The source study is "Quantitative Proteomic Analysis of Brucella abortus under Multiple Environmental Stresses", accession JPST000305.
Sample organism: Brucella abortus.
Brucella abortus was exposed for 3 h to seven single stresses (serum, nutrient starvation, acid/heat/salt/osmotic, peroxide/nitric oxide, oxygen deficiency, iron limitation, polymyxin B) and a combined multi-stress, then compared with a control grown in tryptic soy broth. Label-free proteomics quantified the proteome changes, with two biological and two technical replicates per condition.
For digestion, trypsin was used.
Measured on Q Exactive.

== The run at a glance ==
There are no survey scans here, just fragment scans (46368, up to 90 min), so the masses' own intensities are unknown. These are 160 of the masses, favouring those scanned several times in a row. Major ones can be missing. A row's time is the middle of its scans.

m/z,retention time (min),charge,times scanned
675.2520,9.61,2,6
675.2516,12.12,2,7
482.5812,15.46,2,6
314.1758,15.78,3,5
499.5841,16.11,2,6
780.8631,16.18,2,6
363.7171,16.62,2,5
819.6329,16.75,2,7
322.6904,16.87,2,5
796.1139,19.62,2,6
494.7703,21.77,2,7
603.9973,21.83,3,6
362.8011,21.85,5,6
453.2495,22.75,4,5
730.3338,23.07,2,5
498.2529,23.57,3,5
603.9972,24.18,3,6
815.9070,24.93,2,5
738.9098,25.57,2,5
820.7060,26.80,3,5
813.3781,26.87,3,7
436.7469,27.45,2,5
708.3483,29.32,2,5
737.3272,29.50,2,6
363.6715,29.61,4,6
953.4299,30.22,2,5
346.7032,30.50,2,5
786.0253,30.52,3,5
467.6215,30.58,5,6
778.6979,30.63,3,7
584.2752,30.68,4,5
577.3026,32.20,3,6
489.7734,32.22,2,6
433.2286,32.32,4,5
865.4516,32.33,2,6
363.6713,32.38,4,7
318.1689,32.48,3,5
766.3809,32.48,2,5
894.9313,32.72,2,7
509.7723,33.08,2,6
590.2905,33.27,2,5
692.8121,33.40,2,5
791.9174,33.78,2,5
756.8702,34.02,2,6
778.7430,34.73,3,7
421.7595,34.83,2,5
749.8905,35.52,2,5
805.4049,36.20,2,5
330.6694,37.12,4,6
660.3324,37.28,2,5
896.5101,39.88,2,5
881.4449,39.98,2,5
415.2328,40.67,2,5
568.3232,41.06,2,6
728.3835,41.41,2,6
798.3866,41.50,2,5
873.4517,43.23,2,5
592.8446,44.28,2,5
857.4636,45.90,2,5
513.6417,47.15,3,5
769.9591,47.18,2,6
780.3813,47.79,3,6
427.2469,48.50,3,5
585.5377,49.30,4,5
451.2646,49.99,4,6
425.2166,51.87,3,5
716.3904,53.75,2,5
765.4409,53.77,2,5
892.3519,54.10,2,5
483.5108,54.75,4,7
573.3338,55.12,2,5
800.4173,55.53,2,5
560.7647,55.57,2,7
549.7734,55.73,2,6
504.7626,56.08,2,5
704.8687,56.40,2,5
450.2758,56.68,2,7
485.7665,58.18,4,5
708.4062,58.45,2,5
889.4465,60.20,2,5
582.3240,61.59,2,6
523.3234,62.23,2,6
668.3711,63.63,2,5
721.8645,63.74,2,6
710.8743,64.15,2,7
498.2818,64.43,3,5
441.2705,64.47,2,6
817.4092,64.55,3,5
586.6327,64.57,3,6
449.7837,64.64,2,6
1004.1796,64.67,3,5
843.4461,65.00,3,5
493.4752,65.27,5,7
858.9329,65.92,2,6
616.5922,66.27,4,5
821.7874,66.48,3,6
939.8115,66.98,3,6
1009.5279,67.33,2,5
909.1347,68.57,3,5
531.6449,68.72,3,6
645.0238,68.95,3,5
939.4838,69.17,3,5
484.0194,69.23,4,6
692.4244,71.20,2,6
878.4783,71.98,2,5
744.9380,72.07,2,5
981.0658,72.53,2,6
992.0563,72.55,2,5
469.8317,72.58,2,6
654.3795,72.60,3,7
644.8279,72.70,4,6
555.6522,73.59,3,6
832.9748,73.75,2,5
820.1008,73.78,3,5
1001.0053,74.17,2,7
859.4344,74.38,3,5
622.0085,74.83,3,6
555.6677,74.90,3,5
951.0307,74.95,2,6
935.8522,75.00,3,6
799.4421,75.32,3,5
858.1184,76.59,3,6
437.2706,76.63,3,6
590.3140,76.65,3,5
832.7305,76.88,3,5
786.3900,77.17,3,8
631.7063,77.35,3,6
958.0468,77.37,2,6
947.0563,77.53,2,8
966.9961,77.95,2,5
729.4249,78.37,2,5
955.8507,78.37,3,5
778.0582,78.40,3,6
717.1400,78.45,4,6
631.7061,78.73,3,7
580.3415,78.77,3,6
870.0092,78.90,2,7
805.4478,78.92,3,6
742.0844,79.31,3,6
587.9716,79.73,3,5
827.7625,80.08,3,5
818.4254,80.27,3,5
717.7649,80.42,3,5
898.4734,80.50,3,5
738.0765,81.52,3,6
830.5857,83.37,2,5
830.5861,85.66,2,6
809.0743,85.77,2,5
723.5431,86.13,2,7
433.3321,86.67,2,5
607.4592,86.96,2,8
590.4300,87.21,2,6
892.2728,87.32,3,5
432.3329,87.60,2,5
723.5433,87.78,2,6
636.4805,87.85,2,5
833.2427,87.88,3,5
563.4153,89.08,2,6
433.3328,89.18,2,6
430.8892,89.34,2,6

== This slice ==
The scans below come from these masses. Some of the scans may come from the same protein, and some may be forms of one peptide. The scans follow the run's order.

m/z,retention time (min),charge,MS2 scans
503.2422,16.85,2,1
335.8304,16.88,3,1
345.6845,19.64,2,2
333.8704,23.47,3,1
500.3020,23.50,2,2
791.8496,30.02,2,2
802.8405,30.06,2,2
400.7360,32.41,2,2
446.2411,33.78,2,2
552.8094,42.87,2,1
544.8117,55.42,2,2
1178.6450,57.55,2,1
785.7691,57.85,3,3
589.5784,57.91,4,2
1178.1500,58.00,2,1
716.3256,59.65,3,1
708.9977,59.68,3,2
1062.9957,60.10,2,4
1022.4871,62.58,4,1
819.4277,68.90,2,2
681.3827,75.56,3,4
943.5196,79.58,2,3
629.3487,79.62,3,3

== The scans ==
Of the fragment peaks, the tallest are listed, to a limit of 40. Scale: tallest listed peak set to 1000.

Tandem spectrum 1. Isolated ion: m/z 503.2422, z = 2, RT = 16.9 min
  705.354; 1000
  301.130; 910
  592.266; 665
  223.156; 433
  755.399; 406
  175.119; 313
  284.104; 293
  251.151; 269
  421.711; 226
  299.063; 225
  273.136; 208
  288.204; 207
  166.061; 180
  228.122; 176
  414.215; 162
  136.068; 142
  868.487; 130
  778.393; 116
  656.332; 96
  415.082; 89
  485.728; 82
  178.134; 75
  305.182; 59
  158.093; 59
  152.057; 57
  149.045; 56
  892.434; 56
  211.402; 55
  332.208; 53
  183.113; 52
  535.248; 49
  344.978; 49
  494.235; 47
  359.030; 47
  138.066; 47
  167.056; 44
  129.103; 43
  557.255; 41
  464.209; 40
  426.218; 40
Marked peaks:
158.093	y1-NH3
175.119	y1
223.156	int(HL-CO)
251.151	int(HL)
273.136	a2
301.130	b2
414.215	b3
421.711	y8^2+
464.209	y4
494.235	parent-H2O^2+
535.248	y5
592.266	y6
705.354	y7
Match: YHLGASSDR
Estimated probability: 99%
Next best: none close
Source protein: 2-oxoglutarate dehydrogenase E1 component (sucA, Q57AX5)

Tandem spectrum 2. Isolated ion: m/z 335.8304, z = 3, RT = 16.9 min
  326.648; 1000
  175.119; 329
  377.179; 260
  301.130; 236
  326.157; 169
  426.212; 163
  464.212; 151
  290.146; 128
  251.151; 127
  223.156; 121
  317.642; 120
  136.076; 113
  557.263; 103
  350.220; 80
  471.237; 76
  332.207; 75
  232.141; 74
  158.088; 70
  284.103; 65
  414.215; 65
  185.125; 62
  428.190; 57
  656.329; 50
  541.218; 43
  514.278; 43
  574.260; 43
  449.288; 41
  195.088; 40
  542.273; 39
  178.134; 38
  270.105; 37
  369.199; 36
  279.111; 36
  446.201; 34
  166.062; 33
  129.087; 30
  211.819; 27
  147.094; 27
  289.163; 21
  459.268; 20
Same neutral mass as scan 1, at another charge and at about the same time. Recurring here: that scan's b2, b3, y1 and y4.
Marked peaks:
136.076	imm. Y
175.119	y1
290.146	y2
301.130	b2
377.179	y3
414.215	b3
446.201	y4-H2O
464.212	y4
471.237	b4
514.278	a5
542.273	b5
574.260	y6-H2O
Match: YHLGASSDR
Estimated probability: 99%
Next best: none close
Source protein: 2-oxoglutarate dehydrogenase E1 component (sucA, Q57AX5)
Likely interfering peptide: HIVVMGHGR, charge 3, m/z 335.85; its peaks: y2 232.141, b2 251.151, b3 350.220, y3 369.199, b4 449.288, y5 557.263, y6 656.329

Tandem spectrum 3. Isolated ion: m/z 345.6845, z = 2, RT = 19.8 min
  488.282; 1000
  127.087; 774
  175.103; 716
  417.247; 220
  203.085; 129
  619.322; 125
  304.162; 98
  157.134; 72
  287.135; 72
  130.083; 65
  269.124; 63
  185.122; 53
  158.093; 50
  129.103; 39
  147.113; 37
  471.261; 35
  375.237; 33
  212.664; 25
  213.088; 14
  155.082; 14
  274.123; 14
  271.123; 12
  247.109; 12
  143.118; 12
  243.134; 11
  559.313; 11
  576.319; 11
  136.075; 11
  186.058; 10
Marked peaks:
129.103	y1-H2O
147.113	y1
576.319	y5
Match: GGQMGLK
Estimated probability: 50%
Next best: another sequence or form (50%)
Source protein: 2-oxoglutarate dehydrogenase E1 component (sucA, Q57AX5), if the peptide is right

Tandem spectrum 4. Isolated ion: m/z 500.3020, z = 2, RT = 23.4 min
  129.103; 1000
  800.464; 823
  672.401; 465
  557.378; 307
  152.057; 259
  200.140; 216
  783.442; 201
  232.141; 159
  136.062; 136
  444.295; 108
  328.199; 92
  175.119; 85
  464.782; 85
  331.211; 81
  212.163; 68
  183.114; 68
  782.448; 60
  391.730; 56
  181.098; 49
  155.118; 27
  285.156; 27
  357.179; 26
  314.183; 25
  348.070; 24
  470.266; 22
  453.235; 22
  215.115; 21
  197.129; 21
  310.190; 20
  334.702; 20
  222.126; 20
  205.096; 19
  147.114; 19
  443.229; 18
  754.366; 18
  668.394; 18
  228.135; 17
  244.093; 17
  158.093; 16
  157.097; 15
Marked peaks:
129.103	int(VG-CO)
157.097	int(VG)
158.093	y1-NH3
175.119	y1
183.114	b2-NH3
200.140	b2
215.115	y2-NH3
232.141	y2
244.093	int(QD)
310.190	b3-H2O
314.183	y3-NH3
328.199	b3
331.211	y3
357.179	int(QDL)
391.730	y7-H2O^2+
443.229	b4
444.295	y4
464.782	y8^2+
557.378	y5
672.401	y6
782.448	y7-H2O
783.442	y7-NH3
800.464	y7
Match: AKQDLLVGR
Estimated probability: 99%
Next best: none close
Source protein: 2-oxoglutarate dehydrogenase E1 component (sucA, Q57AX5)

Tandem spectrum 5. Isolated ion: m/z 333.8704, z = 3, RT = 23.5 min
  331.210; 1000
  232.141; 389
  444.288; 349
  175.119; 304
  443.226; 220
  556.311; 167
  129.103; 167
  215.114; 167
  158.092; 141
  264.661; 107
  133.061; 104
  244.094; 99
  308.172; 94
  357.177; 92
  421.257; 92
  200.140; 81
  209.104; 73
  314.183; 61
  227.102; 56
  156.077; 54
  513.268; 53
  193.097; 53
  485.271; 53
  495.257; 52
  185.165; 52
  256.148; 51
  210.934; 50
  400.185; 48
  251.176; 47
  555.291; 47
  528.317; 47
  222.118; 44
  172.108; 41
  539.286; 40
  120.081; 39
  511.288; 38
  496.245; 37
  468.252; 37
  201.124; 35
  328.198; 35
Same neutral mass as scan 4, at another charge and at about the same time. The peaks in common include scan 4's b2, b3, b4, y1, y2 and y3.
Marked peaks:
158.092	y1-NH3
175.119	y1
200.140	b2
215.114	y2-NH3
222.118	b4^2+
232.141	y2
244.094	int(QD)
314.183	y3-NH3
328.198	b3
331.210	y3
357.177	int(QDL)
443.226	b4
485.271	int(KQDL)
528.317	a5
539.286	b5-NH3
556.311	b5
Match: AKQDLLVGR
Estimated probability: 99%
Next best: none close
Source protein: 2-oxoglutarate dehydrogenase E1 component (sucA, Q57AX5)

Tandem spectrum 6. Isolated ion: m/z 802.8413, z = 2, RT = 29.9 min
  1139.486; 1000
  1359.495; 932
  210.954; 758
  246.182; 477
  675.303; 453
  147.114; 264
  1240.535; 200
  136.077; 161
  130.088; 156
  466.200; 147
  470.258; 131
Marked peaks:
130.088	y1-NH3
136.077	imm. Y
147.114	y1
246.182	y2
466.200	b5
1139.486	y11
1240.535	y12
1359.495	b14
Match: GGSYTPDDVEGSGDVK plus a sodium ion in place of a proton (+21.982 Da), site not determined
Estimated probability: 40%
Next best: another sequence or form (60%)
Source protein: 2-oxoglutarate dehydrogenase E1 component (sucA, Q57AX5), if the peptide is right

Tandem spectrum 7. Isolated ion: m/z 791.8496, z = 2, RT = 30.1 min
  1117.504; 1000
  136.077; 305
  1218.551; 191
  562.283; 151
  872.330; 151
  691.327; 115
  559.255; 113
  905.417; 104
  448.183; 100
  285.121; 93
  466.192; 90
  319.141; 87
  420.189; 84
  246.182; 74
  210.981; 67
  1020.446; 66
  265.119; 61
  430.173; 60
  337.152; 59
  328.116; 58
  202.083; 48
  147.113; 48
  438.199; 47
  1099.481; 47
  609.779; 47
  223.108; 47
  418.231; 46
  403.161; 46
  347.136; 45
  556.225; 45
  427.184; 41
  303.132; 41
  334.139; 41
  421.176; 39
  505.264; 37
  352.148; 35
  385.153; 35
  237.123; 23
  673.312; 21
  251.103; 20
Marked peaks:
136.077	imm. Y
147.113	y1
202.083	b3
223.108	int(SY-CO)
237.123	int(YT-CO)
246.182	y2
251.103	int(SY)
265.119	int(YT)
328.116	int(PDD)
334.139	int(SYT-H2O)
347.136	b4-H2O
352.148	int(SYT)
418.231	y4
427.184	int(PDDV)
438.199	a5
448.183	b5-H2O
466.192	b5
505.264	y5
556.225	int(PDDVE)
559.255	y11^2+
562.283	y6
609.779	y12^2+
673.312	y7-H2O
691.327	y7
905.417	y9
1020.446	y10
1117.504	y11
1218.551	y12
Match: GGSYTPDDVEGSGDVK
Estimated probability: 99%
Next best: none close
Source protein: 2-oxoglutarate dehydrogenase E1 component (sucA, Q57AX5)

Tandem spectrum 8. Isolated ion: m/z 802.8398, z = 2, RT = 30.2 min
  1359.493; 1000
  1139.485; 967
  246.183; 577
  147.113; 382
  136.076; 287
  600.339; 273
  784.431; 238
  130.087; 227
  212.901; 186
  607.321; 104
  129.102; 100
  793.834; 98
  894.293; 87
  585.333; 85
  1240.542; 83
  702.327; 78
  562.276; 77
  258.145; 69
Marked peaks:
129.102	y1-H2O
130.087	y1-NH3
136.076	imm. Y
147.113	y1
246.183	y2
562.276	y6
793.834	parent-H2O^2+
1139.485	y11
1240.542	y12
1359.493	b14
Match: GGSYTPDDVEGSGDVK with a sodium ion in place of a proton (+21.982 Da) (unlocalised)
Estimated probability: 40%
Next best: another sequence or form (60%)
Source protein: 2-oxoglutarate dehydrogenase E1 component (sucA, Q57AX5), if the peptide is right

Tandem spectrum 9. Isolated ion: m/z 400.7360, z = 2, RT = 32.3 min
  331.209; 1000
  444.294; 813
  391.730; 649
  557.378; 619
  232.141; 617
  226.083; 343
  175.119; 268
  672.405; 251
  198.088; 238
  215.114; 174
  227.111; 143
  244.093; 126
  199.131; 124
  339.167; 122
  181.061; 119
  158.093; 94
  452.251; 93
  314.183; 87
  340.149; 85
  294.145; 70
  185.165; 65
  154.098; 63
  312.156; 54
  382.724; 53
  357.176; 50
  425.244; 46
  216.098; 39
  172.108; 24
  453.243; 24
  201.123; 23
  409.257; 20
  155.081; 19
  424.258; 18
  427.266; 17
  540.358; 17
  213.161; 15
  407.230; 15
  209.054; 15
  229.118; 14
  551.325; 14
Relative to scan 5, the neutral mass is about 199.13 Da lighter. The peaks in common include that scan's y1, y2 and y3. Moved by the same mass: scan 5's b4 to 244.093 (b2 here), b5 to 357.176 (b3 here).
Marked peaks:
158.093	y1-NH3
175.119	y1
185.165	int(LV-CO)
201.123	int(DL-CO)
213.161	int(LV)
215.114	y2-NH3
216.098	a2
226.083	b2-H2O
229.118	int(DL)
232.141	y2
244.093	b2
314.183	y3-NH3
331.209	y3
339.167	b3-H2O
340.149	b3-NH3
357.176	b3
391.730	parent-H2O^2+
427.266	y4-NH3
444.294	y4
452.251	b4-H2O
551.325	b5-H2O
557.378	y5
672.405	y6
Match: QDLLVGR
Estimated probability: 99%
Next best: none close
Source protein: 2-oxoglutarate dehydrogenase E1 component (sucA, Q57AX5)

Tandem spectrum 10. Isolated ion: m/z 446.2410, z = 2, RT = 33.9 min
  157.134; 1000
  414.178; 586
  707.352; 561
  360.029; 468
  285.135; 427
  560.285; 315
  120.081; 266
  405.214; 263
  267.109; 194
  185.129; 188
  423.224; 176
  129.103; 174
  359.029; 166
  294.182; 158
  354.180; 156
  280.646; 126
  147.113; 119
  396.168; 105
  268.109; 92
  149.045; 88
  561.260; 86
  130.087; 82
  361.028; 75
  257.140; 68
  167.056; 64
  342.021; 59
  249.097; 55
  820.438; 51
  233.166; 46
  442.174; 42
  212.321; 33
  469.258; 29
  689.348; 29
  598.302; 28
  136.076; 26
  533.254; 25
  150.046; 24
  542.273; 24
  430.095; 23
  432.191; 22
Marked peaks:
120.081	imm. F
129.103	y1-H2O
130.087	y1-NH3
147.113	y1
157.134	a2
185.129	b2
249.097	int(HE-H2O)
257.140	int(FH-CO)
267.109	int(HE)
280.646	y4^2+
285.135	int(FH)
294.182	y2
354.180	y5^2+
396.168	int(FHE-H2O)
405.214	y3-H2O
414.178	int(FHE)
423.224	y3
469.258	b4
542.273	y4-H2O
560.285	y4
598.302	b5
689.348	y5-H2O
707.352	y5
820.438	y6
Match: AIFHEFK
Estimated probability: 99%
Next best: none close
Source protein: 2-oxoglutarate dehydrogenase E1 component (sucA, Q57AX5)

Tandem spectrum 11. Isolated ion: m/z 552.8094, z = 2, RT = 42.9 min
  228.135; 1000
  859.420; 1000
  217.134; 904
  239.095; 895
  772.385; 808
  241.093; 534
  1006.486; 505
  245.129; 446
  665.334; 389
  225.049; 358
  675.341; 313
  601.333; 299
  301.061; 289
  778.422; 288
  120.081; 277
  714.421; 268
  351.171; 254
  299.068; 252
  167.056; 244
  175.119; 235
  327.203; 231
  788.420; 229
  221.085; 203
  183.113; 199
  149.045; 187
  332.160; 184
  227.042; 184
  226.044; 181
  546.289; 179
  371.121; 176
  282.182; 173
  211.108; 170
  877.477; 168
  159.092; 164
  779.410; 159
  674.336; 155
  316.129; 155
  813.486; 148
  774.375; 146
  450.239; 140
Marked peaks:
211.108	b2-NH3
228.135	b2
327.203	b3
351.171	y3
450.239	y4
601.333	y6-CH4SO
665.334	y6
714.421	y7-CH4SO
778.422	y7
813.486	y8-CH4SO
877.477	y8
Match: LNVLSQVM[+15.9949]GK
Estimated probability: 99%
Next best: none close
Source protein: 2-oxoglutarate dehydrogenase E1 component (sucA, Q57AX5)

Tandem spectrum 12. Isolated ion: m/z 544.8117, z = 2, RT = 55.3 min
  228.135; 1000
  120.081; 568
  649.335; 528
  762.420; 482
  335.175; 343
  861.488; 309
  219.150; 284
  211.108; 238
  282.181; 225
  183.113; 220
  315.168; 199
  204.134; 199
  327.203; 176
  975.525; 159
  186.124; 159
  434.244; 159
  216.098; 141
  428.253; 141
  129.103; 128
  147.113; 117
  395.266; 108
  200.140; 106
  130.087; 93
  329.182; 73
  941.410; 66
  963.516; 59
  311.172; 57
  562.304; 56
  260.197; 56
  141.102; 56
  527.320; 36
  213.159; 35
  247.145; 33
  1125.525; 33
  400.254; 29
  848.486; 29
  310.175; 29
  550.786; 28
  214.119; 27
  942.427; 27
Compared with scan 11, this peptide measures about 16.00 Da lighter. Shared peaks include that scan's b2 and b3. Moved by the same mass: scan 11's y3 to 335.175, y4 to 434.244, y6 to 649.335, y7 to 762.420, y8 to 861.488.
Marked peaks:
129.103	y1-H2O
130.087	y1-NH3
147.113	y1
186.124	y2-H2O
200.140	a2
204.134	y2
211.108	b2-NH3
213.159	int(VL)
214.119	int(NV)
216.098	int(SQ)
228.135	b2
310.175	b3-NH3
311.172	int(LSQ-H2O)
315.168	int(SQV)
327.203	b3
329.182	int(LSQ)
335.175	y3
428.253	int(VLSQ)
434.244	y4
527.320	b5
562.304	y5
649.335	y6
762.420	y7
861.488	y8
975.525	y9
Match: LNVLSQVMGK
Estimated probability: 99%
Next best: none close
Source protein: 2-oxoglutarate dehydrogenase E1 component (sucA, Q57AX5)

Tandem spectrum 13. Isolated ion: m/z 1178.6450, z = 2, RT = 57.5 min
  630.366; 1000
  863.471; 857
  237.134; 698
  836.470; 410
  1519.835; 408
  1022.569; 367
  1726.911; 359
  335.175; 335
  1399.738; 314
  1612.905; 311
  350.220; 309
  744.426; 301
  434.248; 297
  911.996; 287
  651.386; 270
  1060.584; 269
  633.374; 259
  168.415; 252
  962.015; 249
Marked peaks:
237.134	b2
335.175	y3
350.220	b3
434.248	y4
630.366	y6
633.374	b6-H2O
651.386	b6
836.470	b8
962.015	b18^2+
1060.584	y20^2+
1399.738	b13
1726.911	b16
Match: VHLSLTANPSHLEIVN[+0.9840]PVVMGK
Estimated probability: 45%
Next best: VHLSLTANPSHLEIVNPVVMGK isolated at M+1 (40%)
Source protein: 2-oxoglutarate dehydrogenase E1 component (sucA, Q57AX5)

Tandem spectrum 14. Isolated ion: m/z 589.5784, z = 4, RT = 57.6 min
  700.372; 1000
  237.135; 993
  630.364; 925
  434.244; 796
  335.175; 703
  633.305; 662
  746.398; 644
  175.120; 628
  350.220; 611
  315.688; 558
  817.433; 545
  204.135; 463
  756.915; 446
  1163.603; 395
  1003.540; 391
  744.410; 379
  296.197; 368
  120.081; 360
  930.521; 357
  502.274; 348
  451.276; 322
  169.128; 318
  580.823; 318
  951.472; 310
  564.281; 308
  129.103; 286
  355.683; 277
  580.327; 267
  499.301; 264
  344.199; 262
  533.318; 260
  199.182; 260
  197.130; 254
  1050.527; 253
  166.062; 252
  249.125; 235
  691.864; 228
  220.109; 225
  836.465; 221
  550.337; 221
Marked peaks:
129.103	y1-H2O
197.130	int(PV)
204.135	y2
237.135	b2
296.197	int(PVV)
315.688	y6^2+
335.175	y3
350.220	b3
434.244	y4
533.318	y5
550.337	b5
564.281	int(PSHLE)
630.364	y6
691.864	b13-NH3^2+
700.372	b13^2+
744.410	y7
756.915	b14^2+
836.465	b8
1003.540	y19^2+
Match: VHLSLTANPSHLEIVNPVVMGK
Estimated probability: 99%
Next best: none close
Source protein: 2-oxoglutarate dehydrogenase E1 component (sucA, Q57AX5)
Likely interfering peptide: FTLAIMAAQGR, charge 2, m/z 589.82; its peaks: y1 175.120, b2 249.125, y5 502.274, y7 746.398, y8 817.433, y9 930.521

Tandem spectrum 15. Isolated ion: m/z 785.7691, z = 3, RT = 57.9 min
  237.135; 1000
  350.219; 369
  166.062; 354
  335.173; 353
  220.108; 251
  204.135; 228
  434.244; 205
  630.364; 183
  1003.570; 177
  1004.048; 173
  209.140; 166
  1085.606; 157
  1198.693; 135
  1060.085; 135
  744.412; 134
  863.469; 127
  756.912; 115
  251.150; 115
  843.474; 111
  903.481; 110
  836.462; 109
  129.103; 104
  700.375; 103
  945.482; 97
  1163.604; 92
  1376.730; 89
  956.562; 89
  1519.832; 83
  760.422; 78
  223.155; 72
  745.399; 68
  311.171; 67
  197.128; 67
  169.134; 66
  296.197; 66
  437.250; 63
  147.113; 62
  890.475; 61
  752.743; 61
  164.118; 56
Same neutral mass as scan 14, in a different charge state and at about the same time. Recurring here: scan 14's b8, b13^2+, b14^2+, y2, y3, y4, y6 and y7.
Marked peaks:
129.103	y1-H2O
147.113	y1
169.134	int(PV-CO)
197.128	int(PV)
204.135	y2
209.140	a2
223.155	int(HL-CO)
237.135	b2
251.150	int(HL)
296.197	int(PVV)
311.171	int(VNP)
335.173	y3
350.219	b3
434.244	y4
437.250	b4
630.364	y6
700.375	b13^2+
744.412	y7
752.743	y21^3+
756.912	b14^2+
760.422	y14^2+
836.462	b8
843.474	y8
863.469	b16^2+
903.481	y17^2+
956.562	y9
1060.085	y20^2+
1085.606	y10
1198.693	y11
1519.832	y14
Match: VHLSLTANPSHLEIVNPVVMGK
Estimated probability: 99%
Next best: none close
Source protein: 2-oxoglutarate dehydrogenase E1 component (sucA, Q57AX5)

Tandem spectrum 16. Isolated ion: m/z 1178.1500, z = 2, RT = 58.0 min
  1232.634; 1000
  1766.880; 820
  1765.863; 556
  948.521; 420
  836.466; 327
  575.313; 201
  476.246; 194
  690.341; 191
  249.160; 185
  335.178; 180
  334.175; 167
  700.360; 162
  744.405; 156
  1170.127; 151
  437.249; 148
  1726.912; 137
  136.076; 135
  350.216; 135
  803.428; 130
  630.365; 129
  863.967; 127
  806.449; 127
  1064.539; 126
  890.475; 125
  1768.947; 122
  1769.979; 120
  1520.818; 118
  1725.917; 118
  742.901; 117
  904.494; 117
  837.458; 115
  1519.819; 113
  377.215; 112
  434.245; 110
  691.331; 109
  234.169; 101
Same neutral mass as scan 15, at another charge and at about the same time. Recurring here: scan 15's b4, b8, b13^2+, y3, y4, y6, y7 and y14.
Marked peaks:
335.178	y3
350.216	b3
434.245	y4
437.249	b4
630.365	y6
700.360	b13^2+
744.405	y7
806.449	b15^2+
836.466	b8
1519.819	y14
1520.818	y14 iso1
1725.917	b16
1726.912	b16 iso1
Match: VHLSLTANPSHLEIVNPVVMGK
Estimated probability: 90%
Next best: none close
Source protein: 2-oxoglutarate dehydrogenase E1 component (sucA, Q57AX5)

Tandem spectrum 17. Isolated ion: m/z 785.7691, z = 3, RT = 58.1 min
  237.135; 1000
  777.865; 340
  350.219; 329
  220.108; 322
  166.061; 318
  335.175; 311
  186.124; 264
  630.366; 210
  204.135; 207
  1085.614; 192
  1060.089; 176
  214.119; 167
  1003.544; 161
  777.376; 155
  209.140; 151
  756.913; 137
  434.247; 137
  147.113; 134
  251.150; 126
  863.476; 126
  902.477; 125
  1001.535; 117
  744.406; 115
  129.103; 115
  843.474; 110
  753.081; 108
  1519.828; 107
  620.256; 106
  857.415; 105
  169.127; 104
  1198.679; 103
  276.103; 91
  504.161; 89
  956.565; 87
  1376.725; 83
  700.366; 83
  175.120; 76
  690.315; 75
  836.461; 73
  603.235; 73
Same precursor as scan 15 and at about the same time. The peaks in common include scan 15's y6, y7, y8, y9, y10, y11, y14 and y20^2+.
Marked peaks:
129.103	y1-H2O
147.113	y1
186.124	y2-H2O
204.135	y2
209.140	a2
214.119	int(VN)
237.135	b2
251.150	int(HL)
335.175	y3
350.219	b3
434.247	y4
630.366	y6
700.366	b13^2+
744.406	y7
756.913	b14^2+
836.461	b8
843.474	y8
863.476	b16^2+
956.565	y9
1003.544	y19^2+
1060.089	y20^2+
1085.614	y10
1198.679	y11
1519.828	y14
Match: VHLSLTANPSHLEIVNPVVMGK
Estimated probability: 99%
Next best: none close
Source protein: 2-oxoglutarate dehydrogenase E1 component (sucA, Q57AX5)

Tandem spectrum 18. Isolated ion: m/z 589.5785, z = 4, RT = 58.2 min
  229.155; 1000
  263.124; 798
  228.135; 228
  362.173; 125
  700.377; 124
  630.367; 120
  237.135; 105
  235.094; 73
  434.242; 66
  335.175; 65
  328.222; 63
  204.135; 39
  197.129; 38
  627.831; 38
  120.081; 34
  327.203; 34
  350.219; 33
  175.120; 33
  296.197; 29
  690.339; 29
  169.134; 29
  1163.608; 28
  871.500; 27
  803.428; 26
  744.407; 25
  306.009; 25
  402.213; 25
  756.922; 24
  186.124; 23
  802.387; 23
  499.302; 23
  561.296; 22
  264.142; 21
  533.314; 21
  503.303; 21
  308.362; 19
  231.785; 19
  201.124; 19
The same precursor as scan 14. Recurring here: that scan's b13^2+, b14^2+, y2, y3, y4, y5, y6 and y7.
Marked peaks:
186.124	y2-H2O
204.135	y2
237.135	b2
335.175	y3
350.219	b3
434.242	y4
533.314	y5
630.367	y6
700.377	b13^2+
744.407	y7
756.922	b14^2+
Match: VHLSLTANPSHLEIVNPVVMGK
Estimated probability: 90%
Next best: none close
Source protein: 2-oxoglutarate dehydrogenase E1 component (sucA, Q57AX5)

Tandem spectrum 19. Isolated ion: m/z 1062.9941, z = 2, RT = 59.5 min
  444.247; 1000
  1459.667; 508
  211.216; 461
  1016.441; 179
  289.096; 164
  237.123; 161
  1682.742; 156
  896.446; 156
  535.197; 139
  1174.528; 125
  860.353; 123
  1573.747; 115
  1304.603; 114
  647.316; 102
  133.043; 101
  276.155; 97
Marked peaks:
133.043	imm. C(cam)
237.123	a2
276.155	y2
289.096	int(C[+57.0215]GA)
444.247	y4
535.197	b5-H2O
896.446	y8
1459.667	y13
Match: TYC[+57.0215]GAIGVEFMHISDPAEK
Estimated probability: 60%
Next best: another sequence or form (40%)
Source protein: 2-oxoglutarate dehydrogenase E1 component (sucA, Q57AX5), if the peptide is right

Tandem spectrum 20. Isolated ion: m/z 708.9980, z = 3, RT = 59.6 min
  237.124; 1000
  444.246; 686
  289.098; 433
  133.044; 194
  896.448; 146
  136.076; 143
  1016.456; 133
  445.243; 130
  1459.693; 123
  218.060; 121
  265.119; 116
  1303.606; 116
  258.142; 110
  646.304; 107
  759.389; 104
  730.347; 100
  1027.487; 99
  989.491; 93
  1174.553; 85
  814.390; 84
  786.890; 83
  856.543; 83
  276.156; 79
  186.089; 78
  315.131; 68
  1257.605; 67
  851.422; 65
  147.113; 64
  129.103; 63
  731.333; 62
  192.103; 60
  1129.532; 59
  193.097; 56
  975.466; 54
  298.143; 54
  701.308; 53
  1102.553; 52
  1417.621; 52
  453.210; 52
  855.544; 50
Marked peaks:
129.103	y1-H2O
133.044	imm. C(cam)
136.076	imm. Y
147.113	y1
218.060	int(C[+57.0215]G)
237.124	a2
258.142	y2-H2O
265.119	b2
276.156	y2
289.098	int(C[+57.0215]GA)
298.143	int(PAE)
444.246	y4
453.210	int(HISD)
646.304	y6
730.347	y13^2+
731.333	b13-H2O^2+
759.389	y7
786.890	y14^2+
896.448	y8
1027.487	y9
1174.553	y10
1303.606	y11
1459.693	y13
Match: TYC[+57.0215]GAIGVEFMHISDPAEK
Estimated probability: 99%
Next best: none close
Source protein: 2-oxoglutarate dehydrogenase E1 component (sucA, Q57AX5)

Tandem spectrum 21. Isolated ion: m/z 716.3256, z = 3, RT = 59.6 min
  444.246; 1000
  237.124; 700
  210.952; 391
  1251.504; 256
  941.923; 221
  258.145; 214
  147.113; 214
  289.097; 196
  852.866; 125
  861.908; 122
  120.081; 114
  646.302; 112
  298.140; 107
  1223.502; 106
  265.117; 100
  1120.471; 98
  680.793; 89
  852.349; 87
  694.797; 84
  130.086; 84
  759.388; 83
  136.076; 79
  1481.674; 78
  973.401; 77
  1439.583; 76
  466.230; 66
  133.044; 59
Compared with scan 20, this peptide measures about 21.98 Da heavier. Shared peaks include that scan's b2, y1, y4, y6 and y7. Moved by the same mass: that scan's y13 to 1481.674.
Marked peaks:
120.081	imm. F
130.086	y1-NH3
133.044	imm. C(cam)
136.076	imm. Y
147.113	y1
237.124	a2
258.145	y2-H2O
265.117	b2
289.097	int(C[+57.0215]GA)
298.140	int(PAE)
444.246	y4
646.302	y6
694.797	b12^2+
759.388	y7
852.349	b15^2+
861.908	y16^2+
941.923	y17^2+
973.401	b9
1120.471	b10
1251.504	b11
1481.674	y13
Match: TYC[+57.0215]GAIGVEFMHISDPAEK + a sodium ion in place of a proton (+21.982 Da) (site open)
Estimated probability: 90%
Next best: none close
Source protein: 2-oxoglutarate dehydrogenase E1 component (sucA, Q57AX5)

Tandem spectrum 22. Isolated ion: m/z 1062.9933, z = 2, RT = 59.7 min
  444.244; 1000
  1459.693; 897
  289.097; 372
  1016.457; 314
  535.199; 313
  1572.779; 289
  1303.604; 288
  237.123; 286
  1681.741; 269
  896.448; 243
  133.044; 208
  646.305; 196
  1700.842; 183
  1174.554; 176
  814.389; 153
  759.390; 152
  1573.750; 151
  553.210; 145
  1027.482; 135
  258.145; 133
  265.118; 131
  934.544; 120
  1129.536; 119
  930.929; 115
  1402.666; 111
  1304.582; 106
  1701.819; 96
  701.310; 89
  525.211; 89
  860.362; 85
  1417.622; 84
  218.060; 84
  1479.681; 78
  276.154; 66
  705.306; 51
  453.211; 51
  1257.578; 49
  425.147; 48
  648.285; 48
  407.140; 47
The same neutral mass as scan 20, at another charge and at about the same time. Shared peaks include that scan's y4, y6, y7, y8, y9, y10, y11 and y13.
Marked peaks:
133.044	imm. C(cam)
218.060	int(C[+57.0215]G)
237.123	a2
258.145	y2-H2O
265.118	b2
276.154	y2
289.097	int(C[+57.0215]GA)
407.140	b3-H2O
425.147	b3
444.244	y4
453.211	int(HISD)
525.211	a5
535.199	b5-H2O
553.210	b5
646.305	y6
648.285	b6-H2O
705.306	b7-H2O
759.390	y7
896.448	y8
930.929	y17^2+
1027.482	y9
1174.554	y10
1303.604	y11
1402.666	y12
1459.693	y13
1479.681	b13
1572.779	y14
1681.741	b15
1700.842	y16
Match: TYC[+57.0215]GAIGVEFMHISDPAEK
Estimated probability: 99%
Next best: none close
Source protein: 2-oxoglutarate dehydrogenase E1 component (sucA, Q57AX5)

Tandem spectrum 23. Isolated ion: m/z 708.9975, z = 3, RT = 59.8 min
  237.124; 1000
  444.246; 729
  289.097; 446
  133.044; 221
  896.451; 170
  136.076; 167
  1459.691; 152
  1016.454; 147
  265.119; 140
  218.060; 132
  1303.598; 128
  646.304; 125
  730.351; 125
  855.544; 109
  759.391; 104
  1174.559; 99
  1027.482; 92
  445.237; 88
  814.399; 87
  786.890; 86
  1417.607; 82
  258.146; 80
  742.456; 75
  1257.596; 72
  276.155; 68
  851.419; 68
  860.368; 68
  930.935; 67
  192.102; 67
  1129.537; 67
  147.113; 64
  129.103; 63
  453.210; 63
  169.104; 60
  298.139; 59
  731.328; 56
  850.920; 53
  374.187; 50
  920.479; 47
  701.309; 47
Same neutral mass as scan 22, at another charge and at about the same time. Shared peaks include scan 22's y6, y7, y8, y9, y10, y11, y13 and y17^2+.
Marked peaks:
129.103	y1-H2O
133.044	imm. C(cam)
136.076	imm. Y
147.113	y1
218.060	int(C[+57.0215]G)
237.124	a2
258.146	y2-H2O
265.119	b2
276.155	y2
289.097	int(C[+57.0215]GA)
298.139	int(PAE)
444.246	y4
453.210	int(HISD)
646.304	y6
730.351	y13^2+
759.391	y7
786.890	y14^2+
850.920	y16^2+
851.419	y16^2+ iso1
896.451	y8
930.935	y17^2+
1027.482	y9
1174.559	y10
1303.598	y11
1459.691	y13
Match: TYC[+57.0215]GAIGVEFMHISDPAEK
Estimated probability: 99%
Next best: none close
Source protein: 2-oxoglutarate dehydrogenase E1 component (sucA, Q57AX5)

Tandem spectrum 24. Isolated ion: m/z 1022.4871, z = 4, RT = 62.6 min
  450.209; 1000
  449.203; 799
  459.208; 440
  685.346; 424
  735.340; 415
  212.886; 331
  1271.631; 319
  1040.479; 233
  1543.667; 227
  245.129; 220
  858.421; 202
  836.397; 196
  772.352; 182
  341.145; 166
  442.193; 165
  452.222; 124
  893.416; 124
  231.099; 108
Marked peaks:
341.145	int(PEN)
452.222	y3
735.340	y6
772.352	y13^2+
836.397	y7
858.421	b8
893.416	y15^2+
1040.479	y9
1543.667	y13
Match: GHLHANLDPLGLAEKPNDYNELEPENYGFTPADYNR isolated at M+3
Estimated probability: 45%
Next best: GHLHANLDPLGLAEKPN[+0.9840]DYNELEPENYGFTPADYNR isolated at M+2 (5%); GHLHANLDPLGLAEKPNDYN[+0.9840]ELEPENYGFTPADYNR isolated at M+2 (5%); another sequence or form (45%)
Source protein: 2-oxoglutarate dehydrogenase E1 component (sucA, Q57AX5), if the peptide is right

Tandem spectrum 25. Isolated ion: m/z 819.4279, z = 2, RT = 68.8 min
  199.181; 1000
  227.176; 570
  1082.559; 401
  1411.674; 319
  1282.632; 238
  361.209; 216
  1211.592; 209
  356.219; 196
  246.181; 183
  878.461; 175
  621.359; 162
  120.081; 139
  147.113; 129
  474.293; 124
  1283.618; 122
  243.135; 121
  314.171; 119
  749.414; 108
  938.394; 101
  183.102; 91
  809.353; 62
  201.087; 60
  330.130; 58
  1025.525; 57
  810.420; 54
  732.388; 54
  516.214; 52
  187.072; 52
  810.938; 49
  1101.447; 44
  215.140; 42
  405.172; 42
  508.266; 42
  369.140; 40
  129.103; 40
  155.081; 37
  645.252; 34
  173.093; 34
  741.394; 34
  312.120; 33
Marked peaks:
120.081	imm. F
129.103	y1-H2O
147.113	y1
173.093	int(EA-CO)
187.072	int(EG)
199.181	a2
201.087	int(EA)
215.140	int(IE-CO)
227.176	b2
243.135	int(IE)
246.181	y2
312.120	int(EAE-H2O)
314.171	int(IEA)
330.130	int(EAE)
356.219	b3
361.209	y3
474.293	y4
621.359	y5
732.388	y6-NH3
749.414	y6
810.420	parent-H2O^2+
878.461	y7
1025.525	y8
1082.559	y9
1211.592	y10
1282.632	y11
1411.674	y12
Match: LIEAEGFEQFIDVK
Estimated probability: 99%
Next best: none close
Source protein: 2-oxoglutarate dehydrogenase E1 component (sucA, Q57AX5)

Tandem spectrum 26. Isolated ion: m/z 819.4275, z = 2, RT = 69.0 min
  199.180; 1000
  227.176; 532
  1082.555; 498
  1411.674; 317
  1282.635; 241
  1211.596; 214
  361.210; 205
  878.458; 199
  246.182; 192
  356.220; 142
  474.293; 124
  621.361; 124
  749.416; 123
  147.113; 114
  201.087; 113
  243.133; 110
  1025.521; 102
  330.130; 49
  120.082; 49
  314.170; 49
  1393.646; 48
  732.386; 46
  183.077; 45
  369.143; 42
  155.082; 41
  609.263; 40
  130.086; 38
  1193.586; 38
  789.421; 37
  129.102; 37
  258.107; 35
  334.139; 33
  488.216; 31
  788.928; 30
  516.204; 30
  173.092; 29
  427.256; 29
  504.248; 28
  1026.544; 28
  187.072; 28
Same precursor as scan 25 and at about the same time. Recurring here: that scan's y5, y6, y7, y8, y9, y10, y11 and y12.
Marked peaks:
120.082	imm. F
129.102	y1-H2O
130.086	y1-NH3
147.113	y1
173.092	int(EA-CO)
183.077	int(EA-H2O)
187.072	int(EG)
199.180	a2
201.087	int(EA)
227.176	b2
243.133	int(IE)
246.182	y2
258.107	int(EQ)
314.170	int(IEA)
330.130	int(EAE)
334.139	int(EGF)
356.220	b3
361.210	y3
427.256	b4
474.293	y4
504.248	int(QFID)
621.361	y5
749.416	y6
878.458	y7
1025.521	y8
1082.555	y9
1193.586	y10-H2O
1211.596	y10
1282.635	y11
1411.674	y12
Match: LIEAEGFEQFIDVK
Estimated probability: 99%
Next best: none close
Source protein: 2-oxoglutarate dehydrogenase E1 component (sucA, Q57AX5)

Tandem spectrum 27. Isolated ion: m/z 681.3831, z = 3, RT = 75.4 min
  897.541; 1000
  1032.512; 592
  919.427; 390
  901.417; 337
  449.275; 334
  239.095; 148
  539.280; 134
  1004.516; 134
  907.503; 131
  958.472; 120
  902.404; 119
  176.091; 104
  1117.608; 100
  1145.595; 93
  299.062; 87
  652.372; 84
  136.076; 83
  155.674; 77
Marked peaks:
449.275	y8^2+
539.280	int(PALEQ)
897.541	y8
901.417	b9-H2O
902.404	b9-NH3
919.427	b9
1004.516	a10
1032.512	b10
1117.608	a11
1145.595	b11
Match: RFGLDGGESLIPALEQIVK
Estimated probability: 60%
Next best: another sequence or form (40%)
Source protein: 2-oxoglutarate dehydrogenase E1 component (sucA, Q57AX5), if the peptide is right

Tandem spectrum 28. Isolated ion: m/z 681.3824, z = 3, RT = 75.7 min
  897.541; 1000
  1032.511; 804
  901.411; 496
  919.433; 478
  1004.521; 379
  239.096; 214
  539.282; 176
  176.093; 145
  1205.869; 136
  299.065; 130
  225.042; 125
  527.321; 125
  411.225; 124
Marked peaks:
411.225	int(PALE)
539.282	int(PALEQ)
897.541	y8
901.411	b9-H2O
919.433	b9
1004.521	a10
1032.511	b10
Match: RFGLDGGESLIPALEQIVK
Estimated probability: 60%
Next best: another sequence or form (40%)
Source protein: 2-oxoglutarate dehydrogenase E1 component (sucA, Q57AX5), if the peptide is right

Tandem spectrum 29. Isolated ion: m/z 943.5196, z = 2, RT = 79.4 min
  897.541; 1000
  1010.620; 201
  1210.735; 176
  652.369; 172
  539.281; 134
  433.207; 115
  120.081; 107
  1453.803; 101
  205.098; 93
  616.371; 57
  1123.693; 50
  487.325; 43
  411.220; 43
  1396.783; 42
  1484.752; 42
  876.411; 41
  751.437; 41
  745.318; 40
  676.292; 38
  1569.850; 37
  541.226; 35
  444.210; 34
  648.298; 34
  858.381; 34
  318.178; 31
Marked peaks:
120.081	imm. F
205.098	b2
318.178	b3
411.220	int(PALE)
433.207	b4
487.325	y4
539.281	int(PALEQ)
616.371	y5
648.298	a7
652.369	int(PALEQI)
676.292	b7
745.318	b8-H2O
876.411	b9
897.541	y8
1010.620	y9
1123.693	y10
1210.735	y11
1396.783	y13
1453.803	y14
Match: FGLDGGESLIPALEQIVK
Estimated probability: 99%
Next best: none close
Source protein: 2-oxoglutarate dehydrogenase E1 component (sucA, Q57AX5)

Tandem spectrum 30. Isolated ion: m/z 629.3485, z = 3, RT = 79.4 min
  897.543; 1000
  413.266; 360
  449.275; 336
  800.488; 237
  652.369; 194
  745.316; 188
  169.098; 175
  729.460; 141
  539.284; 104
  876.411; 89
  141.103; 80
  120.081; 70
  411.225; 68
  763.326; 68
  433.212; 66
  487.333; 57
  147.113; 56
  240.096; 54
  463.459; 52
The same neutral mass as scan 29, at another charge and at about the same time. The peaks in common include that scan's b4, b9 and y8.
Marked peaks:
120.081	imm. F
141.103	int(PA-CO)
147.113	y1
169.098	int(PA)
411.225	int(PALE)
433.212	b4
449.275	y8^2+
539.284	int(PALEQ)
652.369	int(PALEQI)
729.460	y6
745.316	b8-H2O
763.326	b8
800.488	y7
876.411	b9
897.543	y8
Match: FGLDGGESLIPALEQIVK
Estimated probability: 90%
Next best: none close
Source protein: 2-oxoglutarate dehydrogenase E1 component (sucA, Q57AX5)

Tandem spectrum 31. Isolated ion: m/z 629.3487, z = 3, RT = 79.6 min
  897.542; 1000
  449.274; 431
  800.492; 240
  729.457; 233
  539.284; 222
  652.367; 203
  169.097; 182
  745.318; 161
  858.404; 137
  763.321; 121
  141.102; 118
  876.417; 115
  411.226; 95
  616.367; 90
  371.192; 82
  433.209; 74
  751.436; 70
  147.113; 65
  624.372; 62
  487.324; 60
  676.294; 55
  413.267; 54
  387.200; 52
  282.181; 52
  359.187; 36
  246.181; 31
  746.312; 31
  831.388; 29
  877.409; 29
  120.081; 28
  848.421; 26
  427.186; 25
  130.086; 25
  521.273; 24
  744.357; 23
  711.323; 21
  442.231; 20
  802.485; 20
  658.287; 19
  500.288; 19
The same neutral mass as scan 29, in a different charge state and at about the same time. The peaks in common include scan 29's b4, b7, b9, y4, y5 and y8.
Marked peaks:
120.081	imm. F
130.086	y1-NH3
141.102	int(PA-CO)
147.113	y1
169.097	int(PA)
246.181	y2
282.181	int(IPA)
371.192	int(LEQ)
411.226	int(PALE)
433.209	b4
442.231	int(ALEQ)
449.274	y8^2+
487.324	y4
539.284	int(PALEQ)
616.367	y5
652.367	int(PALEQI)
658.287	b7-H2O
676.294	b7
729.457	y6
745.318	b8-H2O
763.321	b8
800.492	y7
848.421	a9
858.404	b9-H2O
876.417	b9
897.542	y8
Match: FGLDGGESLIPALEQIVK
Estimated probability: 99%
Next best: none close
Source protein: 2-oxoglutarate dehydrogenase E1 component (sucA, Q57AX5)

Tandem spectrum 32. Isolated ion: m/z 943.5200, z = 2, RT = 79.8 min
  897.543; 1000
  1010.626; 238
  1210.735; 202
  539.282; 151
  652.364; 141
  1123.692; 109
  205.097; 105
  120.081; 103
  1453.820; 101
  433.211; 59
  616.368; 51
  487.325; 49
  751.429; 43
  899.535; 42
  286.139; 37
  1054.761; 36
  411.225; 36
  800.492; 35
The same precursor as scan 29 and at about the same time. Recurring here: scan 29's b4, y4, y5, y8, y9, y10, y11 and y14.
Marked peaks:
120.081	imm. F
205.097	b2
286.139	int(GLD)
411.225	int(PALE)
433.211	b4
487.325	y4
539.282	int(PALEQ)
616.368	y5
652.364	int(PALEQI)
800.492	y7
897.543	y8
1010.626	y9
1123.692	y10
1210.735	y11
1453.820	y14
Match: FGLDGGESLIPALEQIVK
Estimated probability: 99%
Next best: none close
Source protein: 2-oxoglutarate dehydrogenase E1 component (sucA, Q57AX5)

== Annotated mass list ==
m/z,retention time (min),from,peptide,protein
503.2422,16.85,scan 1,YHLGASSDR,sucA
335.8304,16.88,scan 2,YHLGASSDR,sucA
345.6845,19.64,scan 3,GGQMGLK (uncertain),"sucA, if the peptide is right"
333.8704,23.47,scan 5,AKQDLLVGR,sucA
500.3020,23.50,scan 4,AKQDLLVGR,sucA
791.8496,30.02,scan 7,GGSYTPDDVEGSGDVK,sucA
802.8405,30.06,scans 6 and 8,GGSYTPDDVEGSGDVK with a sodium ion in place of a proton (+21.982 Da); the site is not settled (only a guess),"sucA, if the peptide is right"
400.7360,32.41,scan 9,QDLLVGR,sucA
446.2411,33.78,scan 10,AIFHEFK,sucA
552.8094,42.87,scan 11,LNVLSQVM[+15.9949]GK,sucA
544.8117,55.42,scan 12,LNVLSQVMGK,sucA
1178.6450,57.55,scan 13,VHLSLTANPSHLEIVN[+0.9840]PVVMGK (uncertain),sucA
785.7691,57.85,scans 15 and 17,VHLSLTANPSHLEIVNPVVMGK,sucA
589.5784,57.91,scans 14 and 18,VHLSLTANPSHLEIVNPVVMGK,sucA
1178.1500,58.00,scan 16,VHLSLTANPSHLEIVNPVVMGK,sucA
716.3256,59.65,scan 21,"TYC[+57.0215]GAIGVEFMHISDPAEK plus a sodium ion in place of a proton (+21.982 Da), site not determined",sucA
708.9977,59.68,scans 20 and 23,TYC[+57.0215]GAIGVEFMHISDPAEK,sucA
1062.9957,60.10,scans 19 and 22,TYC[+57.0215]GAIGVEFMHISDPAEK,sucA
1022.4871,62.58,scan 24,GHLHANLDPLGLAEKPNDYNELEPENYGFTPADYNR isolated at M+3 (only a guess),"sucA, if the peptide is right"
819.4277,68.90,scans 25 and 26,LIEAEGFEQFIDVK,sucA
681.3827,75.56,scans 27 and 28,RFGLDGGESLIPALEQIVK (uncertain),"sucA, if the peptide is right"
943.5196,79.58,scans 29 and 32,FGLDGGESLIPALEQIVK,sucA
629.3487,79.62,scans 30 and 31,FGLDGGESLIPALEQIVK,sucA

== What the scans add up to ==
- Scans 1, 2, 4, 5, 7, 9, 10, 11, 12, 13, 14, 15, 16, 17, 18, 20, 21, 22, 23, 25, 26, 29, 30, 31 and 32: 10 peptides of 2-oxoglutarate dehydrogenase E1 component (sucA, Q57AX5). These scans cover residues 205-223, 251-264, 271-288, 308-317, 321-352, 359-380 and 383-391 of its 1004 residues. Scans 3, 6, 8, 19, 24, 27 and 28 may belong here too.